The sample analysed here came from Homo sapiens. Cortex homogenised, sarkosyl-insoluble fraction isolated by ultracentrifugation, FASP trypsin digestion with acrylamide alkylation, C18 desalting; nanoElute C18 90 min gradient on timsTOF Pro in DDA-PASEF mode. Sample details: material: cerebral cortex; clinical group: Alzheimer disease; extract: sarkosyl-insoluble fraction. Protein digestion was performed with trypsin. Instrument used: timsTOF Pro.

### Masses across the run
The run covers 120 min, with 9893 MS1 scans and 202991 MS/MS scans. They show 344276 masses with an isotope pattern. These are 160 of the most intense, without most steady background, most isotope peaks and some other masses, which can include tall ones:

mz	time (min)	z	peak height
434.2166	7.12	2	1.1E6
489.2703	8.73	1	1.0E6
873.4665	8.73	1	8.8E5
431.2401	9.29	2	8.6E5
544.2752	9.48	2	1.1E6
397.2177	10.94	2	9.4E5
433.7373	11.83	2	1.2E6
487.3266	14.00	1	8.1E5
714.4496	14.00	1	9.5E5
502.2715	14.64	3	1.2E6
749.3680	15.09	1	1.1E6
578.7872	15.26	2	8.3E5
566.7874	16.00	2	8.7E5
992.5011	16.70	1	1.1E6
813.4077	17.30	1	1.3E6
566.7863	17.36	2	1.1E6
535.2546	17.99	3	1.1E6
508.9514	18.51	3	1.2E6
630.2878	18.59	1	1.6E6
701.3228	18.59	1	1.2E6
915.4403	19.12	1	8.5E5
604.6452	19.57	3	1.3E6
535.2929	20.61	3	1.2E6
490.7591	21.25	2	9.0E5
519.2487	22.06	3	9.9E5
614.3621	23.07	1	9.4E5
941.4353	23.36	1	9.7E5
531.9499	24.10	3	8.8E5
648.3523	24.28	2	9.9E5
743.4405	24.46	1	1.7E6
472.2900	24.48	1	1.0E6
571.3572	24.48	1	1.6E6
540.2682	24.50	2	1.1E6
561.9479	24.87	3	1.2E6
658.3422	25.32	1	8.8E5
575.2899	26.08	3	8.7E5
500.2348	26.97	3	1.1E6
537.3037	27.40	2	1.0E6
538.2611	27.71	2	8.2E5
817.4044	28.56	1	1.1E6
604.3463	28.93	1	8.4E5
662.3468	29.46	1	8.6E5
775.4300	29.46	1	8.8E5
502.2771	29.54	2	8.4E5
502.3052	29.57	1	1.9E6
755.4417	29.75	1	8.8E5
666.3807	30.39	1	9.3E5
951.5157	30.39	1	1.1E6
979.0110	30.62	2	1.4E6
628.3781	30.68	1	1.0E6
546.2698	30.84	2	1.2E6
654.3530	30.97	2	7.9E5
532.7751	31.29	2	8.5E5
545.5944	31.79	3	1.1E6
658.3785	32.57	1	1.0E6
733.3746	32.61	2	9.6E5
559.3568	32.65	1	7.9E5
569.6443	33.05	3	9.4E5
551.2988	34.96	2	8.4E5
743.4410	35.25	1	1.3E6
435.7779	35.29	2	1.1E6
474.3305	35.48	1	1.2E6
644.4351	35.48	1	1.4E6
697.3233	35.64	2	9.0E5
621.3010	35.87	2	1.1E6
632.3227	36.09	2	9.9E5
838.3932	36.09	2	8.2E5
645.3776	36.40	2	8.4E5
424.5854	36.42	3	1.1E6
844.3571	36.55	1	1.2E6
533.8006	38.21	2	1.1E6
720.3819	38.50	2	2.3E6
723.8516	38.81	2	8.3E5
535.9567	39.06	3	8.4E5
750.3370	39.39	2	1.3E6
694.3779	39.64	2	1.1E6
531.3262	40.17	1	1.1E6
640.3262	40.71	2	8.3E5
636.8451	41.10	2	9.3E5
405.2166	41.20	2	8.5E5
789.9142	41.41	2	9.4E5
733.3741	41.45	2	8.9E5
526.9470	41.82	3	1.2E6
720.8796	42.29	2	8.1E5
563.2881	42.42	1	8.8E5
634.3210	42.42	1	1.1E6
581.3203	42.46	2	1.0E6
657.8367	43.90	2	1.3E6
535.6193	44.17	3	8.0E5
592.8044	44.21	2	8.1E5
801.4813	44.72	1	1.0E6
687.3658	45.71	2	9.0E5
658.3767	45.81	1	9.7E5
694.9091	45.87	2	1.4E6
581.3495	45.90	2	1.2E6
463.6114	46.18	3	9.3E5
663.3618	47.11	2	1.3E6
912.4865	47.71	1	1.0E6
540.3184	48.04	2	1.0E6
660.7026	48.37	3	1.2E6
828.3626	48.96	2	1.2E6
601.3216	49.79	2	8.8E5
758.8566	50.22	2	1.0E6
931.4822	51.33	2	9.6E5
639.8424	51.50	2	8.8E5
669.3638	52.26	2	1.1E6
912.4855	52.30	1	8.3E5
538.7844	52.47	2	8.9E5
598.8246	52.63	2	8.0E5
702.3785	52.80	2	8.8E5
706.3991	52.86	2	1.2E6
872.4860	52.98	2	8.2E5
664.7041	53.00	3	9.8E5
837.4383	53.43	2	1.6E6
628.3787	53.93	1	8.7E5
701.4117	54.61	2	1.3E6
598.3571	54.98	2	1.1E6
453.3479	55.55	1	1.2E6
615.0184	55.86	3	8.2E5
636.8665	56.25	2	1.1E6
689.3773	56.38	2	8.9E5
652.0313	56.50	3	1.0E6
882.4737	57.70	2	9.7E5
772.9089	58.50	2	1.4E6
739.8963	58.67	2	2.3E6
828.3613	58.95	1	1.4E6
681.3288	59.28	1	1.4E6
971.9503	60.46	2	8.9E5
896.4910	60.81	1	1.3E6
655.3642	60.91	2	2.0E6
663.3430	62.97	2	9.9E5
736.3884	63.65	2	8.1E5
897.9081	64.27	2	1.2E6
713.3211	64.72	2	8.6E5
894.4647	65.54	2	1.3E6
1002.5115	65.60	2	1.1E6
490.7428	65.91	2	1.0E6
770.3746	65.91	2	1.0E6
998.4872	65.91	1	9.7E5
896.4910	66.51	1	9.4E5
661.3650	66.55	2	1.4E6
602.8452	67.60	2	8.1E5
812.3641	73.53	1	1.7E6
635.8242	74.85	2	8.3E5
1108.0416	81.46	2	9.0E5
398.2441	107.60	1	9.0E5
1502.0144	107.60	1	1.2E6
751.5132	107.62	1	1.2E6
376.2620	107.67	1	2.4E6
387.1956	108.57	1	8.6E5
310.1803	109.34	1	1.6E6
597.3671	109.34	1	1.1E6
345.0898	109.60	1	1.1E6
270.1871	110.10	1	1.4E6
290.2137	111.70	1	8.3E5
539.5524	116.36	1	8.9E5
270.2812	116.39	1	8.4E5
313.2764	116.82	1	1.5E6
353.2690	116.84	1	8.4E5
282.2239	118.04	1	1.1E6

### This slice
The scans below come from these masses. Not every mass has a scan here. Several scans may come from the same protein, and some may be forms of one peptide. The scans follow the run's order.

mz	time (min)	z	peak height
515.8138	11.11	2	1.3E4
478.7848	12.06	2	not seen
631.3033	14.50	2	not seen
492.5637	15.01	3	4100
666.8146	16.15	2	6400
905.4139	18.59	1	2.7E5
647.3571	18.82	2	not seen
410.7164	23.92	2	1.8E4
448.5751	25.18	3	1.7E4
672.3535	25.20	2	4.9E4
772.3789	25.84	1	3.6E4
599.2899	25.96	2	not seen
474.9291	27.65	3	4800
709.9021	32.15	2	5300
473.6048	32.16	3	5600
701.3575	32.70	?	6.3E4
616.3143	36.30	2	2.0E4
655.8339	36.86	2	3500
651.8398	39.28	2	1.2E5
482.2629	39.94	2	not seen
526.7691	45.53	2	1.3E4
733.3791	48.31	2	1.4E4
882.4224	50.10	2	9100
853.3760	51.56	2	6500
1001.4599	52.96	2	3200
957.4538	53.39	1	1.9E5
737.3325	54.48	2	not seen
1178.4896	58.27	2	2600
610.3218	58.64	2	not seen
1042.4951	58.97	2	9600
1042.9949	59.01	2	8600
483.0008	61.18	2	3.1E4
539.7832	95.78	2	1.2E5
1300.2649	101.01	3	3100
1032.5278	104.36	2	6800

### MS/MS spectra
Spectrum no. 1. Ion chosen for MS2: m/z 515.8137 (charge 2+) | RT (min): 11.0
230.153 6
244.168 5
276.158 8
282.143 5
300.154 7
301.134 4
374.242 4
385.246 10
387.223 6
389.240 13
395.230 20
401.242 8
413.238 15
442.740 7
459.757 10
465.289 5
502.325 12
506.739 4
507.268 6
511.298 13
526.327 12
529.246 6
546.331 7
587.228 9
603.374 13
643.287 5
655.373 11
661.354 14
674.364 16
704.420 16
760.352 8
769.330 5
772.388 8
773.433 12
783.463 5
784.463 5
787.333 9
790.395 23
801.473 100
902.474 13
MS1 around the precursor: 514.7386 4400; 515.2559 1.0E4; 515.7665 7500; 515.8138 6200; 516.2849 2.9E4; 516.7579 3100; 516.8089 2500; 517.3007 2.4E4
Proposed peptides: {"TKPTTIIEK": "almost certain"}
Protein: Fatty acid-binding protein, heart (FABP3, P05413)
Explained peaks: y2 at 276.158, y3 at 389.240, y4 at 502.325, y5 at 603.374, y6 at 704.420, y7 at 801.473, y7++ at 401.242, y8++ at 465.289, b2 at 230.153, y7-H2O at 783.463, y7-NH3 at 784.463, b5-H2O at 511.298, internal PTT at 300.154, internal PTTII at 526.327, internal PTTIIE at 655.373

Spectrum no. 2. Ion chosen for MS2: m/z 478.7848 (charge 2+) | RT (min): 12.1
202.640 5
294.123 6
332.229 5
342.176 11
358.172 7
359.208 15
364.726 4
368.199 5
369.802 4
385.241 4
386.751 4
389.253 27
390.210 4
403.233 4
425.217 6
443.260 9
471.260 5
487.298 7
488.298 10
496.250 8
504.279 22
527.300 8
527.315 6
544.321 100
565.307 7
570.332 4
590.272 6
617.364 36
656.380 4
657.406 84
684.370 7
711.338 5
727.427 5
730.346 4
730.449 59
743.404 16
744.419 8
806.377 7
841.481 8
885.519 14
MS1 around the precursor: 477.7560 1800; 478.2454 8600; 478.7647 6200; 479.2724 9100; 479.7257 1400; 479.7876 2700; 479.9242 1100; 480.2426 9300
Proposed peptides: {"ADIIGKPSR": "almost certain"}
Protein: Glycerol-3-phosphate phosphatase (PGP, A6NDG6)
Explained peaks: y3 at 359.208, y4 at 487.298, y5 at 544.321, y6 at 657.406, y8 at 885.519, y8++ at 443.260, y3-NH3 at 342.176, y5-NH3 at 527.300

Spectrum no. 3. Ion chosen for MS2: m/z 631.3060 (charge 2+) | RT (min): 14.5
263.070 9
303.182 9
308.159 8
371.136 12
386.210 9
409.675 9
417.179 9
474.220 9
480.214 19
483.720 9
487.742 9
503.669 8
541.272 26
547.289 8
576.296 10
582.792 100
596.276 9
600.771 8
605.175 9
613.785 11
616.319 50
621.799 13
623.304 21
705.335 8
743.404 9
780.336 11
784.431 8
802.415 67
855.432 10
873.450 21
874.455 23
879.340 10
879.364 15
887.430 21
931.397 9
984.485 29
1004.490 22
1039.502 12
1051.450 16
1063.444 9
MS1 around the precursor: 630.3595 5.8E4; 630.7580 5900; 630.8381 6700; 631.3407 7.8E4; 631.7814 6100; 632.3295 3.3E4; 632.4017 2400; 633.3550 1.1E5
Proposed peptides: {"EQMASVQNAQR": "almost certain"}
Protein: Tight junction protein 2 (TJP2, Q9UDY2)
Explained peaks: y2 at 303.182, y5 at 616.319, y7 at 802.415, y8 at 873.450, y9 at 1004.490, y8-H2O at 855.432, b3-H2O at 371.136, y8 isotope at 874.455

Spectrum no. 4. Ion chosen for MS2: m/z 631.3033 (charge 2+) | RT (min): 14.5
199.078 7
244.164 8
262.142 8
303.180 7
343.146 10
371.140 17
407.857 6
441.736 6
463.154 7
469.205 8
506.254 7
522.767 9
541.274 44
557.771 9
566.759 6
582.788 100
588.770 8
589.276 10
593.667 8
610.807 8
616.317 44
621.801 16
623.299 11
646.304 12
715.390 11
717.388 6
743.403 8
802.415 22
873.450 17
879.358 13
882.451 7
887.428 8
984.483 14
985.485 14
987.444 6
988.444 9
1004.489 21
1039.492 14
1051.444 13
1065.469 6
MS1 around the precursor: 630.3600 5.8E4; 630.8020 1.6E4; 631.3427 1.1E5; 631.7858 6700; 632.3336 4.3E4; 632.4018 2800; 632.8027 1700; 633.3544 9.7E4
The same precursor as scan 3 and at about the same time. Shared peaks include that scan's y2, y5, y7, y8 and y9.
Proposed peptides: {"EQMASVQNAQR": "almost certain"}
Protein: Tight junction protein 2 (TJP2, Q9UDY2)
Explained peaks: y2 at 303.180, y5 at 616.317, y6 at 715.390, y7 at 802.415, y8 at 873.450, y9 at 1004.489, y10-H2O++ at 557.771, b3-H2O at 371.140

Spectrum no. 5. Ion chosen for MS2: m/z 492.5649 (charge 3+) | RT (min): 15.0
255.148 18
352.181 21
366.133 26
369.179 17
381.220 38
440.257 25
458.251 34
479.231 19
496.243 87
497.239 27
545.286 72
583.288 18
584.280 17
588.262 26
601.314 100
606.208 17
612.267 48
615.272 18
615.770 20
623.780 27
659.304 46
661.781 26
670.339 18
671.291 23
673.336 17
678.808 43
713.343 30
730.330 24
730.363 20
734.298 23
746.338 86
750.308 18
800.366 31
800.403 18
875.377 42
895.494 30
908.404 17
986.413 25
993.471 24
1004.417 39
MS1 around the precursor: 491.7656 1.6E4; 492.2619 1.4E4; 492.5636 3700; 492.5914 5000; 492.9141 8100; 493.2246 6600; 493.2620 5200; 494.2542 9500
Proposed peptides: {"TQNKEESYDFSK": "almost certain"}
Protein: Tight junction protein 2 (TJP2, Q9UDY2)
Explained peaks: y3 at 381.220, y4 at 496.243, y5 at 659.304, y6 at 746.338, y7 at 875.377, y8 at 1004.417, y10++ at 623.780, b6 at 730.330, y8-H2O at 986.413, y10-NH3++ at 615.272, y11-H2O++ at 678.808, b5-H2O at 583.288, y10-NH3++ isotope at 615.770

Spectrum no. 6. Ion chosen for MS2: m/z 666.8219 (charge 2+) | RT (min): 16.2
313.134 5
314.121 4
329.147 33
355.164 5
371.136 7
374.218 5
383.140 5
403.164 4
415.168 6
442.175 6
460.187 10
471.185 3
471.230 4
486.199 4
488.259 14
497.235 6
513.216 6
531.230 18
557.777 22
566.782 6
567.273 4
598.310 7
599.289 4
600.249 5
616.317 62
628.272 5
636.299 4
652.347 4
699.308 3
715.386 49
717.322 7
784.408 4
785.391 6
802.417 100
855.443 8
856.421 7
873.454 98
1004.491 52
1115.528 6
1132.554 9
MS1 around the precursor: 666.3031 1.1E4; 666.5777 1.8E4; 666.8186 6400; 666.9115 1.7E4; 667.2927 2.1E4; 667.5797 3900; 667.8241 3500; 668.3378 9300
Relative to scan 3, the neutral mass is about 71.03 Da heavier. The peaks in common include scan 3's y5, y7, y8 and y9. Shifted by that mass: scan 3's y2 to 374.218 (y3 here).
Proposed peptides: {"AEQMASVQNAQR": "almost certain"}
Protein: Tight junction protein 2 (TJP2, Q9UDY2)
Explained peaks: y3 at 374.218, y4 at 488.259, y5 at 616.317, y6 at 715.386, y7 at 802.417, y8 at 873.454, y9 at 1004.491, y10 at 1132.554, y10++ at 566.782, b3 at 329.147, b4 at 460.187, b5 at 531.230, b7 at 717.322, y4-NH3 at 471.230, y5-NH3 at 599.289, y7-H2O at 784.408, y7-NH3 at 785.391, y8-H2O at 855.443, y8-NH3 at 856.421, y10-NH3 at 1115.528, y10-H2O++ at 557.777, b4-H2O at 442.175, b5-H2O at 513.216, b6-H2O at 600.249, b7-H2O at 699.308

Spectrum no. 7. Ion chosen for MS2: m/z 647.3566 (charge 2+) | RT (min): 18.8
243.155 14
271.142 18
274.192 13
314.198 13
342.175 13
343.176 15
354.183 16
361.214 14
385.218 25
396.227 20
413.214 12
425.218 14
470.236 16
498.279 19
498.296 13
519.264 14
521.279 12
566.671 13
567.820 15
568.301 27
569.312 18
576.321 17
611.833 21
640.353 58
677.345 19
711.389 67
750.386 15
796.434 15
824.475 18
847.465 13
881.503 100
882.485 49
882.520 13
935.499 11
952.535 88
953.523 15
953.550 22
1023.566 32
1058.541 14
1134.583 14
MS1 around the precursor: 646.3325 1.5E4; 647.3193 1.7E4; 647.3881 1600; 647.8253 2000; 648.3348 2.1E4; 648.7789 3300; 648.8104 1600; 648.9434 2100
Proposed peptides: {"QAAGGALQVVHSR": "highly likely"}
Protein: Solute carrier family 38 member 10 (SLC38A10, Q9HBR0)
Explained peaks: y4 at 498.279, y10 at 1023.566, b3 at 271.142, b7 at 569.312, b9 at 796.434

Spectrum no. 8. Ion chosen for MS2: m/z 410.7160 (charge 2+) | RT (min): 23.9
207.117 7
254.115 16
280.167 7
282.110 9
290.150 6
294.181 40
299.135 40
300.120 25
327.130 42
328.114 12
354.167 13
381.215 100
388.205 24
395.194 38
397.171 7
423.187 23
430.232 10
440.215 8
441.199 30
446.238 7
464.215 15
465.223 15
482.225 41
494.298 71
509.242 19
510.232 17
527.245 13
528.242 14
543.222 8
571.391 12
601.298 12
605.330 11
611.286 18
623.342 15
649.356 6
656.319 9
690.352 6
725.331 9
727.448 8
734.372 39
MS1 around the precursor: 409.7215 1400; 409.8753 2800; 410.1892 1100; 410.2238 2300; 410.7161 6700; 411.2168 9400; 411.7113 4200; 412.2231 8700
Proposed peptides: {"NT(-18.01)EISFK": "highly likely"}
Protein: Fatty acid-binding protein, heart (FABP3, P05413) (or a close relative)
Explained peaks: y2 at 294.181, y3 at 381.215, y4 at 494.298, y5 at 623.342, b3 at 327.130, b4 at 440.215, b5 at 527.245, y5-H2O at 605.330, b4-NH3 at 423.187, b5-H2O at 509.242, a3 at 299.135

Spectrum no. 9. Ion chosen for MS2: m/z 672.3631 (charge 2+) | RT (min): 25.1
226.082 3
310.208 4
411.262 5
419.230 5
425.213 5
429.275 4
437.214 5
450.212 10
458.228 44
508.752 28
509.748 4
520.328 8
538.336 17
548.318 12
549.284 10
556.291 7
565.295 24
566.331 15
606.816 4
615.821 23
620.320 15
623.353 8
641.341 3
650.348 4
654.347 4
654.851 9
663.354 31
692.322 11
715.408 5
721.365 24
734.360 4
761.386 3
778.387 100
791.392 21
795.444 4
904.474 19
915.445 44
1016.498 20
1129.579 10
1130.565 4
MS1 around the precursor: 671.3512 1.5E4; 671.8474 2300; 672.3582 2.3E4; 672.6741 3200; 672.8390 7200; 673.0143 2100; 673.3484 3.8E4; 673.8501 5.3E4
Proposed peptides: {"LTLTHGTAVC(+71.04)TR": "almost certain"}
Protein: Fatty acid-binding protein, heart (FABP3, P05413)
Explained peaks: y3 at 450.212, y4 at 549.284, y5 at 620.320, y6 at 721.365, y7 at 778.387, y8 at 915.445, y8++ at 458.228, y9 at 1016.498, y9++ at 508.752, y10 at 1129.579, y10++ at 565.295, y11++ at 615.821, b4 at 429.275, b5 at 566.331, b6 at 623.353, b8 at 795.444, y10-H2O++ at 556.291, y11-H2O++ at 606.816, b3-H2O at 310.208, b4-H2O at 411.262, b5-H2O at 548.318, a5 at 538.336, p-H2O++ at 663.354

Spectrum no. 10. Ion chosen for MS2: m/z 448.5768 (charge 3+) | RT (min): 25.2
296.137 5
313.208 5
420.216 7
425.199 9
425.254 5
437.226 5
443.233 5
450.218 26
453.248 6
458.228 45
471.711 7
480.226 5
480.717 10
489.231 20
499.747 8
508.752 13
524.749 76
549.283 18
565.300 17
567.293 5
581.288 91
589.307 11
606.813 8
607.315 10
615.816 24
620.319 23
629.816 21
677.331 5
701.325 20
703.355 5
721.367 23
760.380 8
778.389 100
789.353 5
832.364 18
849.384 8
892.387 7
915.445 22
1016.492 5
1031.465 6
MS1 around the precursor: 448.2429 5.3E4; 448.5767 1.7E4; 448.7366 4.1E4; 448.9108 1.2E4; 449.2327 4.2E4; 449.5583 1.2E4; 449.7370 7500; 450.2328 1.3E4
Same neutral mass as scan 9, in a different charge state and at about the same time. The peaks in common include that scan's y5, y6, y7, y8, y8++, y9, y9++ and y11++.
Proposed peptides: {"LTLTHGTAVC(+71.04)TR": "almost certain"}
Protein: Fatty acid-binding protein, heart (FABP3, P05413)
Explained peaks: y3 at 450.218, y4 at 549.283, y5 at 620.319, y6 at 721.367, y7 at 778.389, y8 at 915.445, y8++ at 458.228, y9 at 1016.492, y9++ at 508.752, y11++ at 615.816, y6-H2O at 703.355, y7-H2O at 760.380, y9-H2O++ at 499.747, y11-H2O++ at 606.813, internal THG at 296.137, internal TLTH at 453.248, y11-H2O++ isotope at 607.315

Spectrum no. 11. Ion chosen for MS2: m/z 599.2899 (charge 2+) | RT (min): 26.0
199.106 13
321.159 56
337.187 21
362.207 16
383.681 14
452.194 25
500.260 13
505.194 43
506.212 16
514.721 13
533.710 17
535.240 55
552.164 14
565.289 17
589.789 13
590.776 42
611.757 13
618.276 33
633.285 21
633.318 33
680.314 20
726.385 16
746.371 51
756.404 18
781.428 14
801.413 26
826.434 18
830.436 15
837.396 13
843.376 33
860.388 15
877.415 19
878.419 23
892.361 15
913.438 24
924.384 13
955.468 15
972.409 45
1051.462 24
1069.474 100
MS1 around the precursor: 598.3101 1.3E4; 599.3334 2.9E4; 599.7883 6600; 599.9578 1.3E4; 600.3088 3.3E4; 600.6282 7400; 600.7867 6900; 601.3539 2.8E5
Proposed peptides: {"KPEYDIMC(+71.04)K": "almost certain"}
Protein: Obg-like ATPase 1 (OLA1, Q9NTK5)
Explained peaks: y2 at 321.159, y3 at 452.194, y4 at 565.289, y5 at 680.314, y6 at 843.376, y7 at 972.409, y8 at 1069.474, y8++ at 535.240, b5 at 633.285, b6 at 746.371, b7 at 877.415, b8 at 1051.462, b3-H2O at 337.187, b4-H2O at 500.260, b7-NH3 at 860.388, p-NH3++ at 590.776, internal PEYD at 505.194, internal PEYDI at 618.276

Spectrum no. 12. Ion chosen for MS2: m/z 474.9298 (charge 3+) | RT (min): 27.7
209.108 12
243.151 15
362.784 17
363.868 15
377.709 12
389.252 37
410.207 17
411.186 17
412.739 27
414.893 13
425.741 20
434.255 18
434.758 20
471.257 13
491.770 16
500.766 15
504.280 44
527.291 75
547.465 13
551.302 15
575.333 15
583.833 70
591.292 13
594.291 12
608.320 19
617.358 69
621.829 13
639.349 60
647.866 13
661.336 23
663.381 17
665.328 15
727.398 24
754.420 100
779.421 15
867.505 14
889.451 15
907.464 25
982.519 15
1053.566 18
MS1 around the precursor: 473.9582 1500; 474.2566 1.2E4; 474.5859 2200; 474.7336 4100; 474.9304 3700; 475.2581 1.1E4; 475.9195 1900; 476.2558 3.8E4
Proposed peptides: {"GAQLADLHLDNKK": "almost certain"}
Protein: Ketosamine-3-kinase (FN3KRP, Q9HA64)
Explained peaks: y3 at 389.252, y4 at 504.280, y5 at 617.358, y6 at 754.420, y6++ at 377.709, y7 at 867.505, y7++ at 434.255, y8 at 982.519, y8++ at 491.770, y9 at 1053.566, y9++ at 527.291, y10++ at 583.833, y11++ at 647.866, y7-NH3++ at 425.741, y11-NH3++ at 639.349, internal LDNK at 471.257, y7++ isotope at 434.758

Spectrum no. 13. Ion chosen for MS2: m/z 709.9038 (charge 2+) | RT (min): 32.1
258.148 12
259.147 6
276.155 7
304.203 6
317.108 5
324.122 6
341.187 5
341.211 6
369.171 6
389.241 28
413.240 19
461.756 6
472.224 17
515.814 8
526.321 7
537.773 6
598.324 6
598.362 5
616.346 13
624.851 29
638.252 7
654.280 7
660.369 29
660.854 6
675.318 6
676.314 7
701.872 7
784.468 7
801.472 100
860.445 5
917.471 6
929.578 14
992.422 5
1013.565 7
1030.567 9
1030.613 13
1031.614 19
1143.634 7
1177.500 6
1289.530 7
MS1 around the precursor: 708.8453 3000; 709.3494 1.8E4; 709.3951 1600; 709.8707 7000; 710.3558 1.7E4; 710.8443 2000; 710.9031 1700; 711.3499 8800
Compared with scan 1, the neutral mass is about 388.18 Da heavier. The peaks in common include that scan's y2, y3 and y7.
Proposed peptides: {"VASMTKPTTIIEK": "almost certain"}
Protein: Fatty acid-binding protein, heart (FABP3, P05413)
Explained peaks: y2 at 276.155, y3 at 389.241, y7 at 801.472, y8 at 929.578, y9 at 1030.613, y9++ at 515.814, y11++ at 624.851, y12++ at 660.369, b3 at 258.148, b9 at 917.471, b10 at 1030.567, b11 at 1143.634, b5-H2O at 472.224, internal PTTI at 413.240

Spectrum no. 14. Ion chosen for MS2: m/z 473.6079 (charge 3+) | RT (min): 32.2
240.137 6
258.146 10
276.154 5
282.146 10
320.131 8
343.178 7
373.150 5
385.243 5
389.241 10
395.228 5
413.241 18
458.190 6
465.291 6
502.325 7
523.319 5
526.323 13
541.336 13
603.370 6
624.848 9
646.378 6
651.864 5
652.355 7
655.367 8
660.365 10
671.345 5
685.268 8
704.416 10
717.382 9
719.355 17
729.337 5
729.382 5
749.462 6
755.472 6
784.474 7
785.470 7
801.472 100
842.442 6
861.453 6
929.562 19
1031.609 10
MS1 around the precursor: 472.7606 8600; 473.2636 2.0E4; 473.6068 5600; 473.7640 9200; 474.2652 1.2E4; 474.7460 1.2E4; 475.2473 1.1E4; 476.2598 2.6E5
Same neutral mass as scan 13, at another charge and at about the same time. The peaks in common include scan 13's b3, y2, y3, y7, y8, y11++ and y12++.
Proposed peptides: {"VASMTKPTTIIEK": "almost certain"}
Protein: Fatty acid-binding protein, heart (FABP3, P05413)
Explained peaks: y2 at 276.154, y3 at 389.241, y4 at 502.325, y5 at 603.370, y6 at 704.416, y7 at 801.472, y8 at 929.562, y8++ at 465.291, y11++ at 624.848, y12++ at 660.365, b3 at 258.146, y12-NH3++ at 651.864, b3-H2O at 240.137, internal PTTI at 413.241, internal PTTII at 526.323, internal PTTIIE at 655.367

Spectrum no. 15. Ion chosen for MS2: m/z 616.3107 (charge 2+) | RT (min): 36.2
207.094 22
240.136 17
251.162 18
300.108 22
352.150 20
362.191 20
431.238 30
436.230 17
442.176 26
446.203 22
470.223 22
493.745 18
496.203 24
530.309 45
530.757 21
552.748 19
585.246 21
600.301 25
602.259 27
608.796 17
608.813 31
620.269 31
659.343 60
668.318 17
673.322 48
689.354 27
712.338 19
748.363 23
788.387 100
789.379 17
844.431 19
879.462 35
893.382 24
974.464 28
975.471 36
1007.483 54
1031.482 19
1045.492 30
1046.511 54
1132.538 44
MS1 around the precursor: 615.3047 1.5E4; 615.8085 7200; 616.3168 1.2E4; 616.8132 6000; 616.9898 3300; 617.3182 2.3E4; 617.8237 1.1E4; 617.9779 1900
Proposed peptides: {"VSAWEEVQQR": "almost certain"}
Protein: Brefeldin A-inhibited guanine nucleotide-exchange protein 1 (ARFGEF1, Q9Y6D6)
Explained peaks: y3 at 431.238, y4 at 530.309, y5 at 659.343, y6 at 788.387, y7 at 974.464, y8 at 1045.492, y9 at 1132.538, b3-H2O at 240.136

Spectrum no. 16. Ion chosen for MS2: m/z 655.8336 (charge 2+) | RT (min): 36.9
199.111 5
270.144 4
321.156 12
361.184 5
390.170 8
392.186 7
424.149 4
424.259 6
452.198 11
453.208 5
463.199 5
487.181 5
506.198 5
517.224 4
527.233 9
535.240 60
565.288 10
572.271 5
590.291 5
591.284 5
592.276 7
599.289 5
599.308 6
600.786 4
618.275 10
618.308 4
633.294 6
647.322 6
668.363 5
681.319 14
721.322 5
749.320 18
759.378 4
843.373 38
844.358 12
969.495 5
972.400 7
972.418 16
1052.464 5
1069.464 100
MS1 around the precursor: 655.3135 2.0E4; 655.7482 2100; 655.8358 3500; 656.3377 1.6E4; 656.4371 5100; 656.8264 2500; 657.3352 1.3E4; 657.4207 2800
Compared with scan 11, this peptide measures about 113.09 Da heavier. Shared peaks include scan 11's y2, y3, y4, y6, y7, y8 and y8++.
Proposed peptides: {"LKPEYDIMC(+71.04)K": "almost certain"}
Protein: Obg-like ATPase 1 (OLA1, Q9NTK5)
Explained peaks: y2 at 321.156, y3 at 452.198, y4 at 565.288, y6 at 843.373, y7 at 972.418, y8 at 1069.464, y8++ at 535.240, y9++ at 599.289, y9-H2O++ at 590.291, p-NH3++ at 647.322, internal PEYDI at 618.275, internal PEYDIM at 749.320

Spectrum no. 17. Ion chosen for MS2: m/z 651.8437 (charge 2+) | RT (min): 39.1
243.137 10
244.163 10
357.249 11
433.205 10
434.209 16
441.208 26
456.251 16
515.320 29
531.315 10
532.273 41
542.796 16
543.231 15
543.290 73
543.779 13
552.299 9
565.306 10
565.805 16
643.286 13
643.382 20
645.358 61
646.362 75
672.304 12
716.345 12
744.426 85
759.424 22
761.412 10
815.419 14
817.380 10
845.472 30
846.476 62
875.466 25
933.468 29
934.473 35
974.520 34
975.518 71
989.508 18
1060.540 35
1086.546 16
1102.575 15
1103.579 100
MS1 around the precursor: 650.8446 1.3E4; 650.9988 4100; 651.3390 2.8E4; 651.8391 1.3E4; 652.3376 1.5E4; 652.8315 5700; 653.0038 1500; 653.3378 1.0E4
Proposed peptides: {"LEANMTQSALPK": "almost certain"}
Protein: Obg-like ATPase 1 (OLA1, Q9NTK5)
Explained peaks: y2 at 244.163, y3 at 357.249, y5 at 515.320, y6 at 643.382, y7 at 744.426, y8 at 875.466, y9 at 989.508, y10 at 1060.540, b2 at 243.137, b6-NH3 at 643.286

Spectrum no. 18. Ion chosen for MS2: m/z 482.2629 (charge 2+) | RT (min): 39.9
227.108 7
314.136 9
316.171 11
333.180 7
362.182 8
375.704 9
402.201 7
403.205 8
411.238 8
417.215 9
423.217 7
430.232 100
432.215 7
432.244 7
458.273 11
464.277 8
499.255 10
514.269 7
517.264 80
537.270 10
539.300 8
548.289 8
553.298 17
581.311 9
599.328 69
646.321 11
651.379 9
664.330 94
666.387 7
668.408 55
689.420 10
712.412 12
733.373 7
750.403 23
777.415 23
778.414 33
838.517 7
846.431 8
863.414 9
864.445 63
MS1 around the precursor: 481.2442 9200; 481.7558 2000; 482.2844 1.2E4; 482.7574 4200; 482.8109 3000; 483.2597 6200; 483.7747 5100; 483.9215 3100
Proposed peptides: {"VSIFSPEGK": "almost certain"}
Protein: Tripartite motif-containing protein 3 (TRIM3, O75382)
Explained peaks: y3 at 333.180, y4 at 430.232, y5 at 517.264, y6 at 664.330, y7 at 777.415, y8 at 864.445, y5-H2O at 499.255, y6-H2O at 646.321, y8-H2O at 846.431, internal SPE at 314.136

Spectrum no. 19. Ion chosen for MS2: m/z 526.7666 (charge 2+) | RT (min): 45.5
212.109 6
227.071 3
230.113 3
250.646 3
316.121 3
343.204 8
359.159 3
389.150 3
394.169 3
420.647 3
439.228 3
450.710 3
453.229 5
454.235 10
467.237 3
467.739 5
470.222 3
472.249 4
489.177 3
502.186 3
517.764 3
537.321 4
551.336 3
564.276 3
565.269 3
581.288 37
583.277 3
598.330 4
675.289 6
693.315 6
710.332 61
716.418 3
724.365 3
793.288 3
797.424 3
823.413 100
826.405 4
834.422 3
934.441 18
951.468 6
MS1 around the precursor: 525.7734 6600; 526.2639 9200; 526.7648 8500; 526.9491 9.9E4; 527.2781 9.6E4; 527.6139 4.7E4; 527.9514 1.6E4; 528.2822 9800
Proposed peptides: {"TQLEQMFR": "almost certain"}
Protein: Ribosome maturation protein SBDS (SBDS, Q9Y3A5)
Explained peaks: y3 at 453.229, y4 at 581.288, y5 at 710.332, y6 at 823.413, y7 at 951.468, b2 at 230.113, b3 at 343.204, b4 at 472.249, y5-NH3 at 693.315, y7-NH3 at 934.441, y7-H2O++ at 467.237, b4-H2O at 454.235, b5-NH3 at 583.277, p-H2O++ at 517.764, internal EQM at 389.150

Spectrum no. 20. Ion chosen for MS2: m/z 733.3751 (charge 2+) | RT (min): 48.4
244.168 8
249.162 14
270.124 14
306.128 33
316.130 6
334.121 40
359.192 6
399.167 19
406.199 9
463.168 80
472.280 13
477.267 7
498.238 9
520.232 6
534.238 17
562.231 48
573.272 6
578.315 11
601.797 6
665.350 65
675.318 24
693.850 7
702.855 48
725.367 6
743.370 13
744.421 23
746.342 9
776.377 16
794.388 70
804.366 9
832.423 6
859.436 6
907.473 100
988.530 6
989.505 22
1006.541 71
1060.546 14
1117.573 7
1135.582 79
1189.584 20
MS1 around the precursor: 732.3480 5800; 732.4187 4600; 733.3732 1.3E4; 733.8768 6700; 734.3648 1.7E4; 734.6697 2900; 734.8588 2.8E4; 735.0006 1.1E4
Relative to scan 17, the neutral mass is about 163.06 Da heavier. Shared peaks include that scan's y2, y7, y9 and y10. Moved by the same mass: scan 17's b2 to 406.199 (b3 here).
Proposed peptides: {"YLEANMTQSALPK": "highly likely"}
Protein: Obg-like ATPase 1 (OLA1, Q9NTK5)
Explained peaks: y2 at 244.168, y7 at 744.421, y9 at 989.505, y10 at 1060.546, y11 at 1189.584, b3 at 406.199, b5-H2O at 573.272, a2 at 249.162

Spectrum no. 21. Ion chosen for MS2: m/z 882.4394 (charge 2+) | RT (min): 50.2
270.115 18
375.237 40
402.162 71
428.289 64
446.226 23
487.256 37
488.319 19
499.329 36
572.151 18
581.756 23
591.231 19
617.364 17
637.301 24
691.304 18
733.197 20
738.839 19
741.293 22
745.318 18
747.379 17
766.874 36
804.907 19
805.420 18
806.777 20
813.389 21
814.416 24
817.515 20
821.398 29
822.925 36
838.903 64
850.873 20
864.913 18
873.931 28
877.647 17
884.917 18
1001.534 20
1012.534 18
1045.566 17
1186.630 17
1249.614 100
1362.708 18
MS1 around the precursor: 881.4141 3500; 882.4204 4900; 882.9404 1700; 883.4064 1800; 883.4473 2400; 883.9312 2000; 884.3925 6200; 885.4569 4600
Proposed peptides: {"GSQELGM(+15.99)SNVQELSLR": "highly likely"}
Protein: Brefeldin A-inhibited guanine nucleotide-exchange protein 1 (ARFGEF1, Q9Y6D6)
Explained peaks: y3 at 375.237, y4 at 488.319, y5 at 617.364, y9 at 1045.566, y11 at 1249.614, y12 at 1362.708, b4 at 402.162, p-NH3++ at 873.931

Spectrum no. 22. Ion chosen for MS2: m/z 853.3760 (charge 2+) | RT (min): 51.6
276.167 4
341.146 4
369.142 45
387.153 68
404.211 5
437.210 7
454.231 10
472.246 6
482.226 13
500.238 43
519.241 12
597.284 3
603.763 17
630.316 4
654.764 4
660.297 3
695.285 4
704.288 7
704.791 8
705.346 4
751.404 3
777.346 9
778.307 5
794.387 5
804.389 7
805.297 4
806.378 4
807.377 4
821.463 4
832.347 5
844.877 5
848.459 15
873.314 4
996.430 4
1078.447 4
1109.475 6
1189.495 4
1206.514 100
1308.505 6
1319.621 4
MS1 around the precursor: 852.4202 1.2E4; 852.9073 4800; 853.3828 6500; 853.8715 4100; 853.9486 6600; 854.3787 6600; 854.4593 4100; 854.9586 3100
Proposed peptides: {"EEQIPDGMC(+71.04)IDAEGK": "highly likely"}
Protein: Regucalcin (RGN, Q15493)
Explained peaks: y4 at 404.211, y5 at 519.241, y7 at 806.378, y10 at 1109.475, y11 at 1206.514, y11++ at 603.763, y12 at 1319.621, y12++ at 660.297, b3 at 387.153, b4 at 500.238, b5 at 597.284, y11-NH3 at 1189.495, b3-H2O at 369.142, b4-H2O at 482.226, b6-NH3 at 695.285, p-NH3++ at 844.877, internal QIPD at 454.231

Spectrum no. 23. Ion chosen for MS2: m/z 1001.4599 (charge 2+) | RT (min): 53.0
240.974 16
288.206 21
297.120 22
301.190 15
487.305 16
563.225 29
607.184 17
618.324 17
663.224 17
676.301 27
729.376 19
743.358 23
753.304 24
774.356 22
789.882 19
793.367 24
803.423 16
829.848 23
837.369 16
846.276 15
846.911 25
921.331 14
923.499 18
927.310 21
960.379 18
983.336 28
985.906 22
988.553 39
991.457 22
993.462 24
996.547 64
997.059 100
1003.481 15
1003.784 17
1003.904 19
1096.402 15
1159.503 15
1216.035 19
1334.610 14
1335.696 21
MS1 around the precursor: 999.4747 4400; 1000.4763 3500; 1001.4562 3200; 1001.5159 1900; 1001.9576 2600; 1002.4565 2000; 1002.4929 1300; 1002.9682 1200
Proposed peptides: {"(-17.03)-QGQEHIGSSC(+71.04)SFAEQALR": "highly likely"}
Protein: Tripartite motif-containing protein 3 (TRIM3, O75382)
Explained peaks: y2 at 288.206, y4 at 487.305, b3 at 297.120, b5 at 563.225, b6 at 676.301

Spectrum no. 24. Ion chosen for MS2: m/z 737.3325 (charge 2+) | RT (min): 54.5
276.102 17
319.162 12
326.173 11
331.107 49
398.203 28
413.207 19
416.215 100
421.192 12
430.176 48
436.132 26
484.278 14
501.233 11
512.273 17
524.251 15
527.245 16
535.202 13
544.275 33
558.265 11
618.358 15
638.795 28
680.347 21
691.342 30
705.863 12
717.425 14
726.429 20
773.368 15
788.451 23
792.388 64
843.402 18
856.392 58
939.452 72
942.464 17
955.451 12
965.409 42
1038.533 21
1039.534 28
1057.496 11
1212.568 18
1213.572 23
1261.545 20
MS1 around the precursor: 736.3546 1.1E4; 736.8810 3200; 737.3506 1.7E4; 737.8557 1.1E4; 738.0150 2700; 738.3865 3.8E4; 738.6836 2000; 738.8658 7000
Proposed peptides: {"SC(+71.04)C(+71.04)VFTFQPN(+0.98)GK": "highly likely"}
Protein: Tripartite motif-containing protein 3 (TRIM3, O75382)
Explained peaks: y3 at 319.162, y4 at 416.215, y5 at 544.275, y6 at 691.342, y7 at 792.388, y8 at 939.452, y9 at 1038.533, y10 at 1212.568, b3 at 436.132, b4 at 535.202, y4-H2O at 398.203, y5-NH3 at 527.245, internal C(+71.04)VF at 421.192, internal FTFQ at 524.251, y9 isotope at 1039.534, y10 isotope at 1213.572

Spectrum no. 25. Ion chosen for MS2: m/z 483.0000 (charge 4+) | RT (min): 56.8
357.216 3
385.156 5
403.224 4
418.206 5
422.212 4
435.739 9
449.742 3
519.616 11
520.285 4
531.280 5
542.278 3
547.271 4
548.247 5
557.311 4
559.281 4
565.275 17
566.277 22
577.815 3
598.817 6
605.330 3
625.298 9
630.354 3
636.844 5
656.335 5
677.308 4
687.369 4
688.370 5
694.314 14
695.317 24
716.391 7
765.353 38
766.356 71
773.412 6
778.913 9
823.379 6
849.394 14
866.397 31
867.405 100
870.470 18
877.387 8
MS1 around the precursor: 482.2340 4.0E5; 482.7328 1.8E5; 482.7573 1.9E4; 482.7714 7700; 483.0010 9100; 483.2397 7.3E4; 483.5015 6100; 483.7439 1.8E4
Proposed peptides: not identified

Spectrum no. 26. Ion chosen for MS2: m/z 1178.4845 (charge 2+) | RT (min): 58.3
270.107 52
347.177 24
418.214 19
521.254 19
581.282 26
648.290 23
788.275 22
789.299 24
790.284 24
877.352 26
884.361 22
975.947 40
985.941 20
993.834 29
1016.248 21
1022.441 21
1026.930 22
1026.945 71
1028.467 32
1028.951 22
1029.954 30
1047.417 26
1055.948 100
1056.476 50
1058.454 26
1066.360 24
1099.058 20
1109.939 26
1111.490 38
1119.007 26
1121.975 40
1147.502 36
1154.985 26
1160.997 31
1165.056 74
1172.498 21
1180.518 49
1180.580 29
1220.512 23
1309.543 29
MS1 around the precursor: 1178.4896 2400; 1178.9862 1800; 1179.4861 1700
Proposed peptides: {"NMPGDSADLFGDGTTEDGSAAN(+0.98)GR": "less likely"}
Protein: Caytaxin (ATCAY, Q86WG3), if the peptide is right
Explained peaks: y9 at 877.352, y22++ at 1055.948, b8 at 788.275, b12 at 1220.512, y22-NH3++ at 1047.417, b9-NH3 at 884.361

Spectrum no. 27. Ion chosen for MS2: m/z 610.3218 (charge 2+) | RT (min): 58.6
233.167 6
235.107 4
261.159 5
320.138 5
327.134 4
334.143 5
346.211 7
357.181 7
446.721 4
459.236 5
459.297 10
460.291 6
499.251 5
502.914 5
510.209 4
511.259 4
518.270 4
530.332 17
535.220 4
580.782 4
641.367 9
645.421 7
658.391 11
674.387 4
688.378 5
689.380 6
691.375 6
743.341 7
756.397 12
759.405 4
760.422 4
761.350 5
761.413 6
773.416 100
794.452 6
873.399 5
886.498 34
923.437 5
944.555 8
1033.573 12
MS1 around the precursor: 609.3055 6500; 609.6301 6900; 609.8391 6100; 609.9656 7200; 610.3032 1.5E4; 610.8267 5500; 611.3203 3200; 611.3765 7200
Proposed peptides: {"ADFIDQALAQK": "almost certain"}
Protein: Dual specificity protein phosphatase 3 (DUSP3, P51452)
Explained peaks: y3 at 346.211, y4 at 459.297, y5 at 530.332, y6 at 658.391, y7 at 773.416, y8 at 886.498, y9 at 1033.573, b3 at 334.143, b7 at 761.350, y6-NH3 at 641.367, y7-NH3 at 756.397, b7-H2O at 743.341, internal FI-CO at 233.167, internal FI at 261.159, internal IDQ at 357.181

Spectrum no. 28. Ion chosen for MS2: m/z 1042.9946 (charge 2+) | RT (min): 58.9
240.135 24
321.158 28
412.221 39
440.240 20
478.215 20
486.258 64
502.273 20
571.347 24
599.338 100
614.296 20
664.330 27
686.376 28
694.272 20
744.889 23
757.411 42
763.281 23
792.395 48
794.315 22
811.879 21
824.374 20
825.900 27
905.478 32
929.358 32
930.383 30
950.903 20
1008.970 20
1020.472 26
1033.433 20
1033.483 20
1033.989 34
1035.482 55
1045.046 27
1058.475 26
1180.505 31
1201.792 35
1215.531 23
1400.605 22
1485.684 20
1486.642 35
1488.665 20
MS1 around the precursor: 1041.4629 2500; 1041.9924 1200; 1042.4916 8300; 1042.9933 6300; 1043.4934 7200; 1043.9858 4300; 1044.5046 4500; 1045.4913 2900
Proposed peptides: unassigned

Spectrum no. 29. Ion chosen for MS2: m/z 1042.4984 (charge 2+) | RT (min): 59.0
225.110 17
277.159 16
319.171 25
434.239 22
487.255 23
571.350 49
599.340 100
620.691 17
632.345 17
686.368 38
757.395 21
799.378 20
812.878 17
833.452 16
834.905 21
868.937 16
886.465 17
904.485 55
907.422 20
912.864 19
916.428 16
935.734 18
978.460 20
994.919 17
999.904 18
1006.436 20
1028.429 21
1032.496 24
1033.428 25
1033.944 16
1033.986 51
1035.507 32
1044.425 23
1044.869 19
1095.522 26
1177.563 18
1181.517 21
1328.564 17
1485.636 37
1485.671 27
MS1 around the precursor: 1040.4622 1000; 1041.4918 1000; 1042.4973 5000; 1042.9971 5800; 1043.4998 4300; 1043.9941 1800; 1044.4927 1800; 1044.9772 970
Proposed peptides: {"KEDLISAFGTDDQTEIC(+71.04)K": "highly likely"}
Protein: Ribosome maturation protein SBDS (SBDS, Q9Y3A5)
Explained peaks: y3 at 434.239, y7 at 907.422, y13 at 1485.636, y17++ at 978.460, b5 at 599.340, b6 at 686.368, b7 at 757.395, b8 at 904.485, b11 at 1177.563, b8-H2O at 886.465, p-NH3++ at 1033.986

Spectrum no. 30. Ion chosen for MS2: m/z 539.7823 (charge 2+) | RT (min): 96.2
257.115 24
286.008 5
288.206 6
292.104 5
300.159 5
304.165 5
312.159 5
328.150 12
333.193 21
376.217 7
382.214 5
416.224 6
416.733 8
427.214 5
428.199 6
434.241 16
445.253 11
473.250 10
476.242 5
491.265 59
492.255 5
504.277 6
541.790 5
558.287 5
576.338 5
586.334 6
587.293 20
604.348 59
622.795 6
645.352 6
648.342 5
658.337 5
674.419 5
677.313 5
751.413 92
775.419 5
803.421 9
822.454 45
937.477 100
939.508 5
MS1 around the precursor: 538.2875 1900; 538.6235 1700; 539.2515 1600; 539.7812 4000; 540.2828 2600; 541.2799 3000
Proposed peptides: {"(+42.01)-VDAFLGTWK": "almost certain"}
Protein: Fatty acid-binding protein, heart (FABP3, P05413)
Explained peaks: y2 at 333.193, y3 at 434.241, y4 at 491.265, y5 at 604.348, y6 at 751.413, y6++ at 376.217, y7 at 822.454, y8 at 937.477, b2 at 257.115, b3 at 328.150, y3-H2O at 416.224, y4-H2O at 473.250, y5-H2O at 586.334, a3 at 300.159

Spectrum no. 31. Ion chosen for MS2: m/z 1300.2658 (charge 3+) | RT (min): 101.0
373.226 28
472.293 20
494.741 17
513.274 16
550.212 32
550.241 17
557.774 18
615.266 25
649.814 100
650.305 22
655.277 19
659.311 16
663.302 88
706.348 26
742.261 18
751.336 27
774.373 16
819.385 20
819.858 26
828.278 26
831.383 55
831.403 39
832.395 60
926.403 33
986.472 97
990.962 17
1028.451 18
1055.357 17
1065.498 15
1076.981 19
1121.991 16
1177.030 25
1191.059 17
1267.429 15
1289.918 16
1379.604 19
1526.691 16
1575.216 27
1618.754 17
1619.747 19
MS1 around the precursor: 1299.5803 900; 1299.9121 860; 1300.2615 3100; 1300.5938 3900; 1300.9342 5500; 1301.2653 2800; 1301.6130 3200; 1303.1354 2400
Proposed peptides: {"(+42.01)-SGSFELSVQDLNDLLSDGSGC(+71.04)YSLPSQPC(+71.04)NEVTPR": "highly likely"}
Protein: Dual specificity protein phosphatase 3 (DUSP3, P51452)
Explained peaks: y3 at 373.226, y4 at 472.293, y8 at 986.472, y9++ at 557.774, y11++ at 649.814, y12++ at 706.348, y14++ at 831.403, y28++ at 1575.216, y29++ at 1618.754, b5 at 550.212, b6 at 663.302, b8-H2O at 831.383

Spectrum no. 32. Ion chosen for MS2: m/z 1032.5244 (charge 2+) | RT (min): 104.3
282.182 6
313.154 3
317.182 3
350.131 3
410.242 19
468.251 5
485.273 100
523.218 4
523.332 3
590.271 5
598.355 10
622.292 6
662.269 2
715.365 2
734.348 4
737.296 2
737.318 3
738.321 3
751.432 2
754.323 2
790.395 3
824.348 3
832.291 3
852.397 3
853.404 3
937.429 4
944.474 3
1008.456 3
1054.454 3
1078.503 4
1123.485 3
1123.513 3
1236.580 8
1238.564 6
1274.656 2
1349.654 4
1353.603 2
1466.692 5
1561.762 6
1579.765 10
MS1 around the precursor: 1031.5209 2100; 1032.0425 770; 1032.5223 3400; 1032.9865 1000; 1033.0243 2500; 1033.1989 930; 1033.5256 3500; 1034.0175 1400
Proposed peptides: {"MVPDFYVDSIADLLPALQG": "highly likely"}
Protein: Glycerol-3-phosphate phosphatase (PGP, A6NDG6)
Explained peaks: y3 at 317.182, y5 at 485.273, y6 at 598.355, b5 at 590.271, b7 at 852.397, b9 at 1054.454, b11 at 1238.564, b12 at 1353.603, b13 at 1466.692, b14 at 1579.765, y5-NH3 at 468.251, b14-H2O at 1561.762, internal LPA at 282.182, internal PALQ at 410.242, internal PDFY at 523.218, internal PDFYV at 622.292, internal PDFYVD at 737.318, b7 isotope at 853.404

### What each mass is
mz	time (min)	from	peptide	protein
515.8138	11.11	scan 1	TKPTTIIEK	FABP3
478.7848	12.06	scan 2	ADIIGKPSR	PGP
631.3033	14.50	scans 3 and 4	EQMASVQNAQR	TJP2
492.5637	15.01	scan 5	TQNKEESYDFSK	TJP2
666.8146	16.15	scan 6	AEQMASVQNAQR	TJP2
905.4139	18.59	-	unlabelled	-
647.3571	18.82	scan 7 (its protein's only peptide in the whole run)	QAAGGALQVVHSR	SLC38A10 (rests on one peptide)
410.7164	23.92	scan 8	NT(-18.01)EISFK	FABP3 (or a close relative)
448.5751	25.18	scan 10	LTLTHGTAVC(+71.04)TR	FABP3
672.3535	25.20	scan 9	LTLTHGTAVC(+71.04)TR	FABP3
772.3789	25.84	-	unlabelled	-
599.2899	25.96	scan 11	KPEYDIMC(+71.04)K	OLA1
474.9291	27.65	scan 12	GAQLADLHLDNKK	FN3KRP
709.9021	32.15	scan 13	VASMTKPTTIIEK	FABP3
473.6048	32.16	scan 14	VASMTKPTTIIEK	FABP3
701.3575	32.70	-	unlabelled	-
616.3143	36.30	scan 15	VSAWEEVQQR	ARFGEF1
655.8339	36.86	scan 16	LKPEYDIMC(+71.04)K	OLA1
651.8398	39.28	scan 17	LEANMTQSALPK	OLA1
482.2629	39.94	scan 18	VSIFSPEGK	TRIM3
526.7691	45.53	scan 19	TQLEQMFR	SBDS
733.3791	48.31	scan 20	YLEANMTQSALPK	OLA1
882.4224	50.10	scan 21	GSQELGM(+15.99)SNVQELSLR	ARFGEF1
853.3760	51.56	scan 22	EEQIPDGMC(+71.04)IDAEGK	RGN
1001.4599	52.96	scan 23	(-17.03)-QGQEHIGSSC(+71.04)SFAEQALR	TRIM3
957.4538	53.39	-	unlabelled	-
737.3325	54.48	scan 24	SC(+71.04)C(+71.04)VFTFQPN(+0.98)GK	TRIM3
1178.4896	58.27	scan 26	NMPGDSADLFGDGTTEDGSAAN(+0.98)GR (only a guess)	ATCAY, if the peptide is right
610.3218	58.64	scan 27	ADFIDQALAQK	DUSP3
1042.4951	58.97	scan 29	KEDLISAFGTDDQTEIC(+71.04)K	SBDS
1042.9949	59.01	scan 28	unlabelled	-
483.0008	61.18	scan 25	unlabelled	-
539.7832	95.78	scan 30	(+42.01)-VDAFLGTWK	FABP3
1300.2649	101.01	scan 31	(+42.01)-SGSFELSVQDLNDLLSDGSGC(+71.04)YSLPSQPC(+71.04)NEVTPR	DUSP3
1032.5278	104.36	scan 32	MVPDFYVDSIADLLPALQG	PGP

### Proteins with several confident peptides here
- Scans 1, 8, 9, 10, 13, 14 and 30: 5 peptides of Fatty acid-binding protein, heart (FABP3, P05413). These scans cover residues 2-10, 33-45, 60-66 and 116-127 of its 133 residues. 1 of the peptides could also come from a close relative.
- Scans 2 and 32: 2 peptides of Glycerol-3-phosphate phosphatase (PGP, A6NDG6). These scans cover residues 230-238 and 303-321 of its 321 residues.
- Scans 3, 4, 5 and 6: 3 peptides of Tight junction protein 2 (TJP2, Q9UDY2). These scans cover residues 665-676 and 1000-1011 of its 1190 residues.
- Scans 11, 16, 17 and 20: 4 peptides of Obg-like ATPase 1 (OLA1, Q9NTK5). These scans cover residues 179-188 and 282-294 of its 396 residues.
- Scans 15 and 21: 2 peptides of Brefeldin A-inhibited guanine nucleotide-exchange protein 1 (ARFGEF1, Q9Y6D6). These scans cover residues 594-609 and 1744-1753 of its 1849 residues.
- Scans 18, 23 and 24: 3 peptides of Tripartite motif-containing protein 3 (TRIM3, O75382). These scans cover residues 243-260, 557-565 and 596-607 of its 744 residues.
- Scans 19 and 29: 2 peptides of Ribosome maturation protein SBDS (SBDS, Q9Y3A5). These scans cover residues 68-85 and 102-109 of its 250 residues.
- Scans 27 and 31: 2 peptides of Dual specificity protein phosphatase 3 (DUSP3, P51452). These scans cover residues 2-36 and 106-116 of its 185 residues.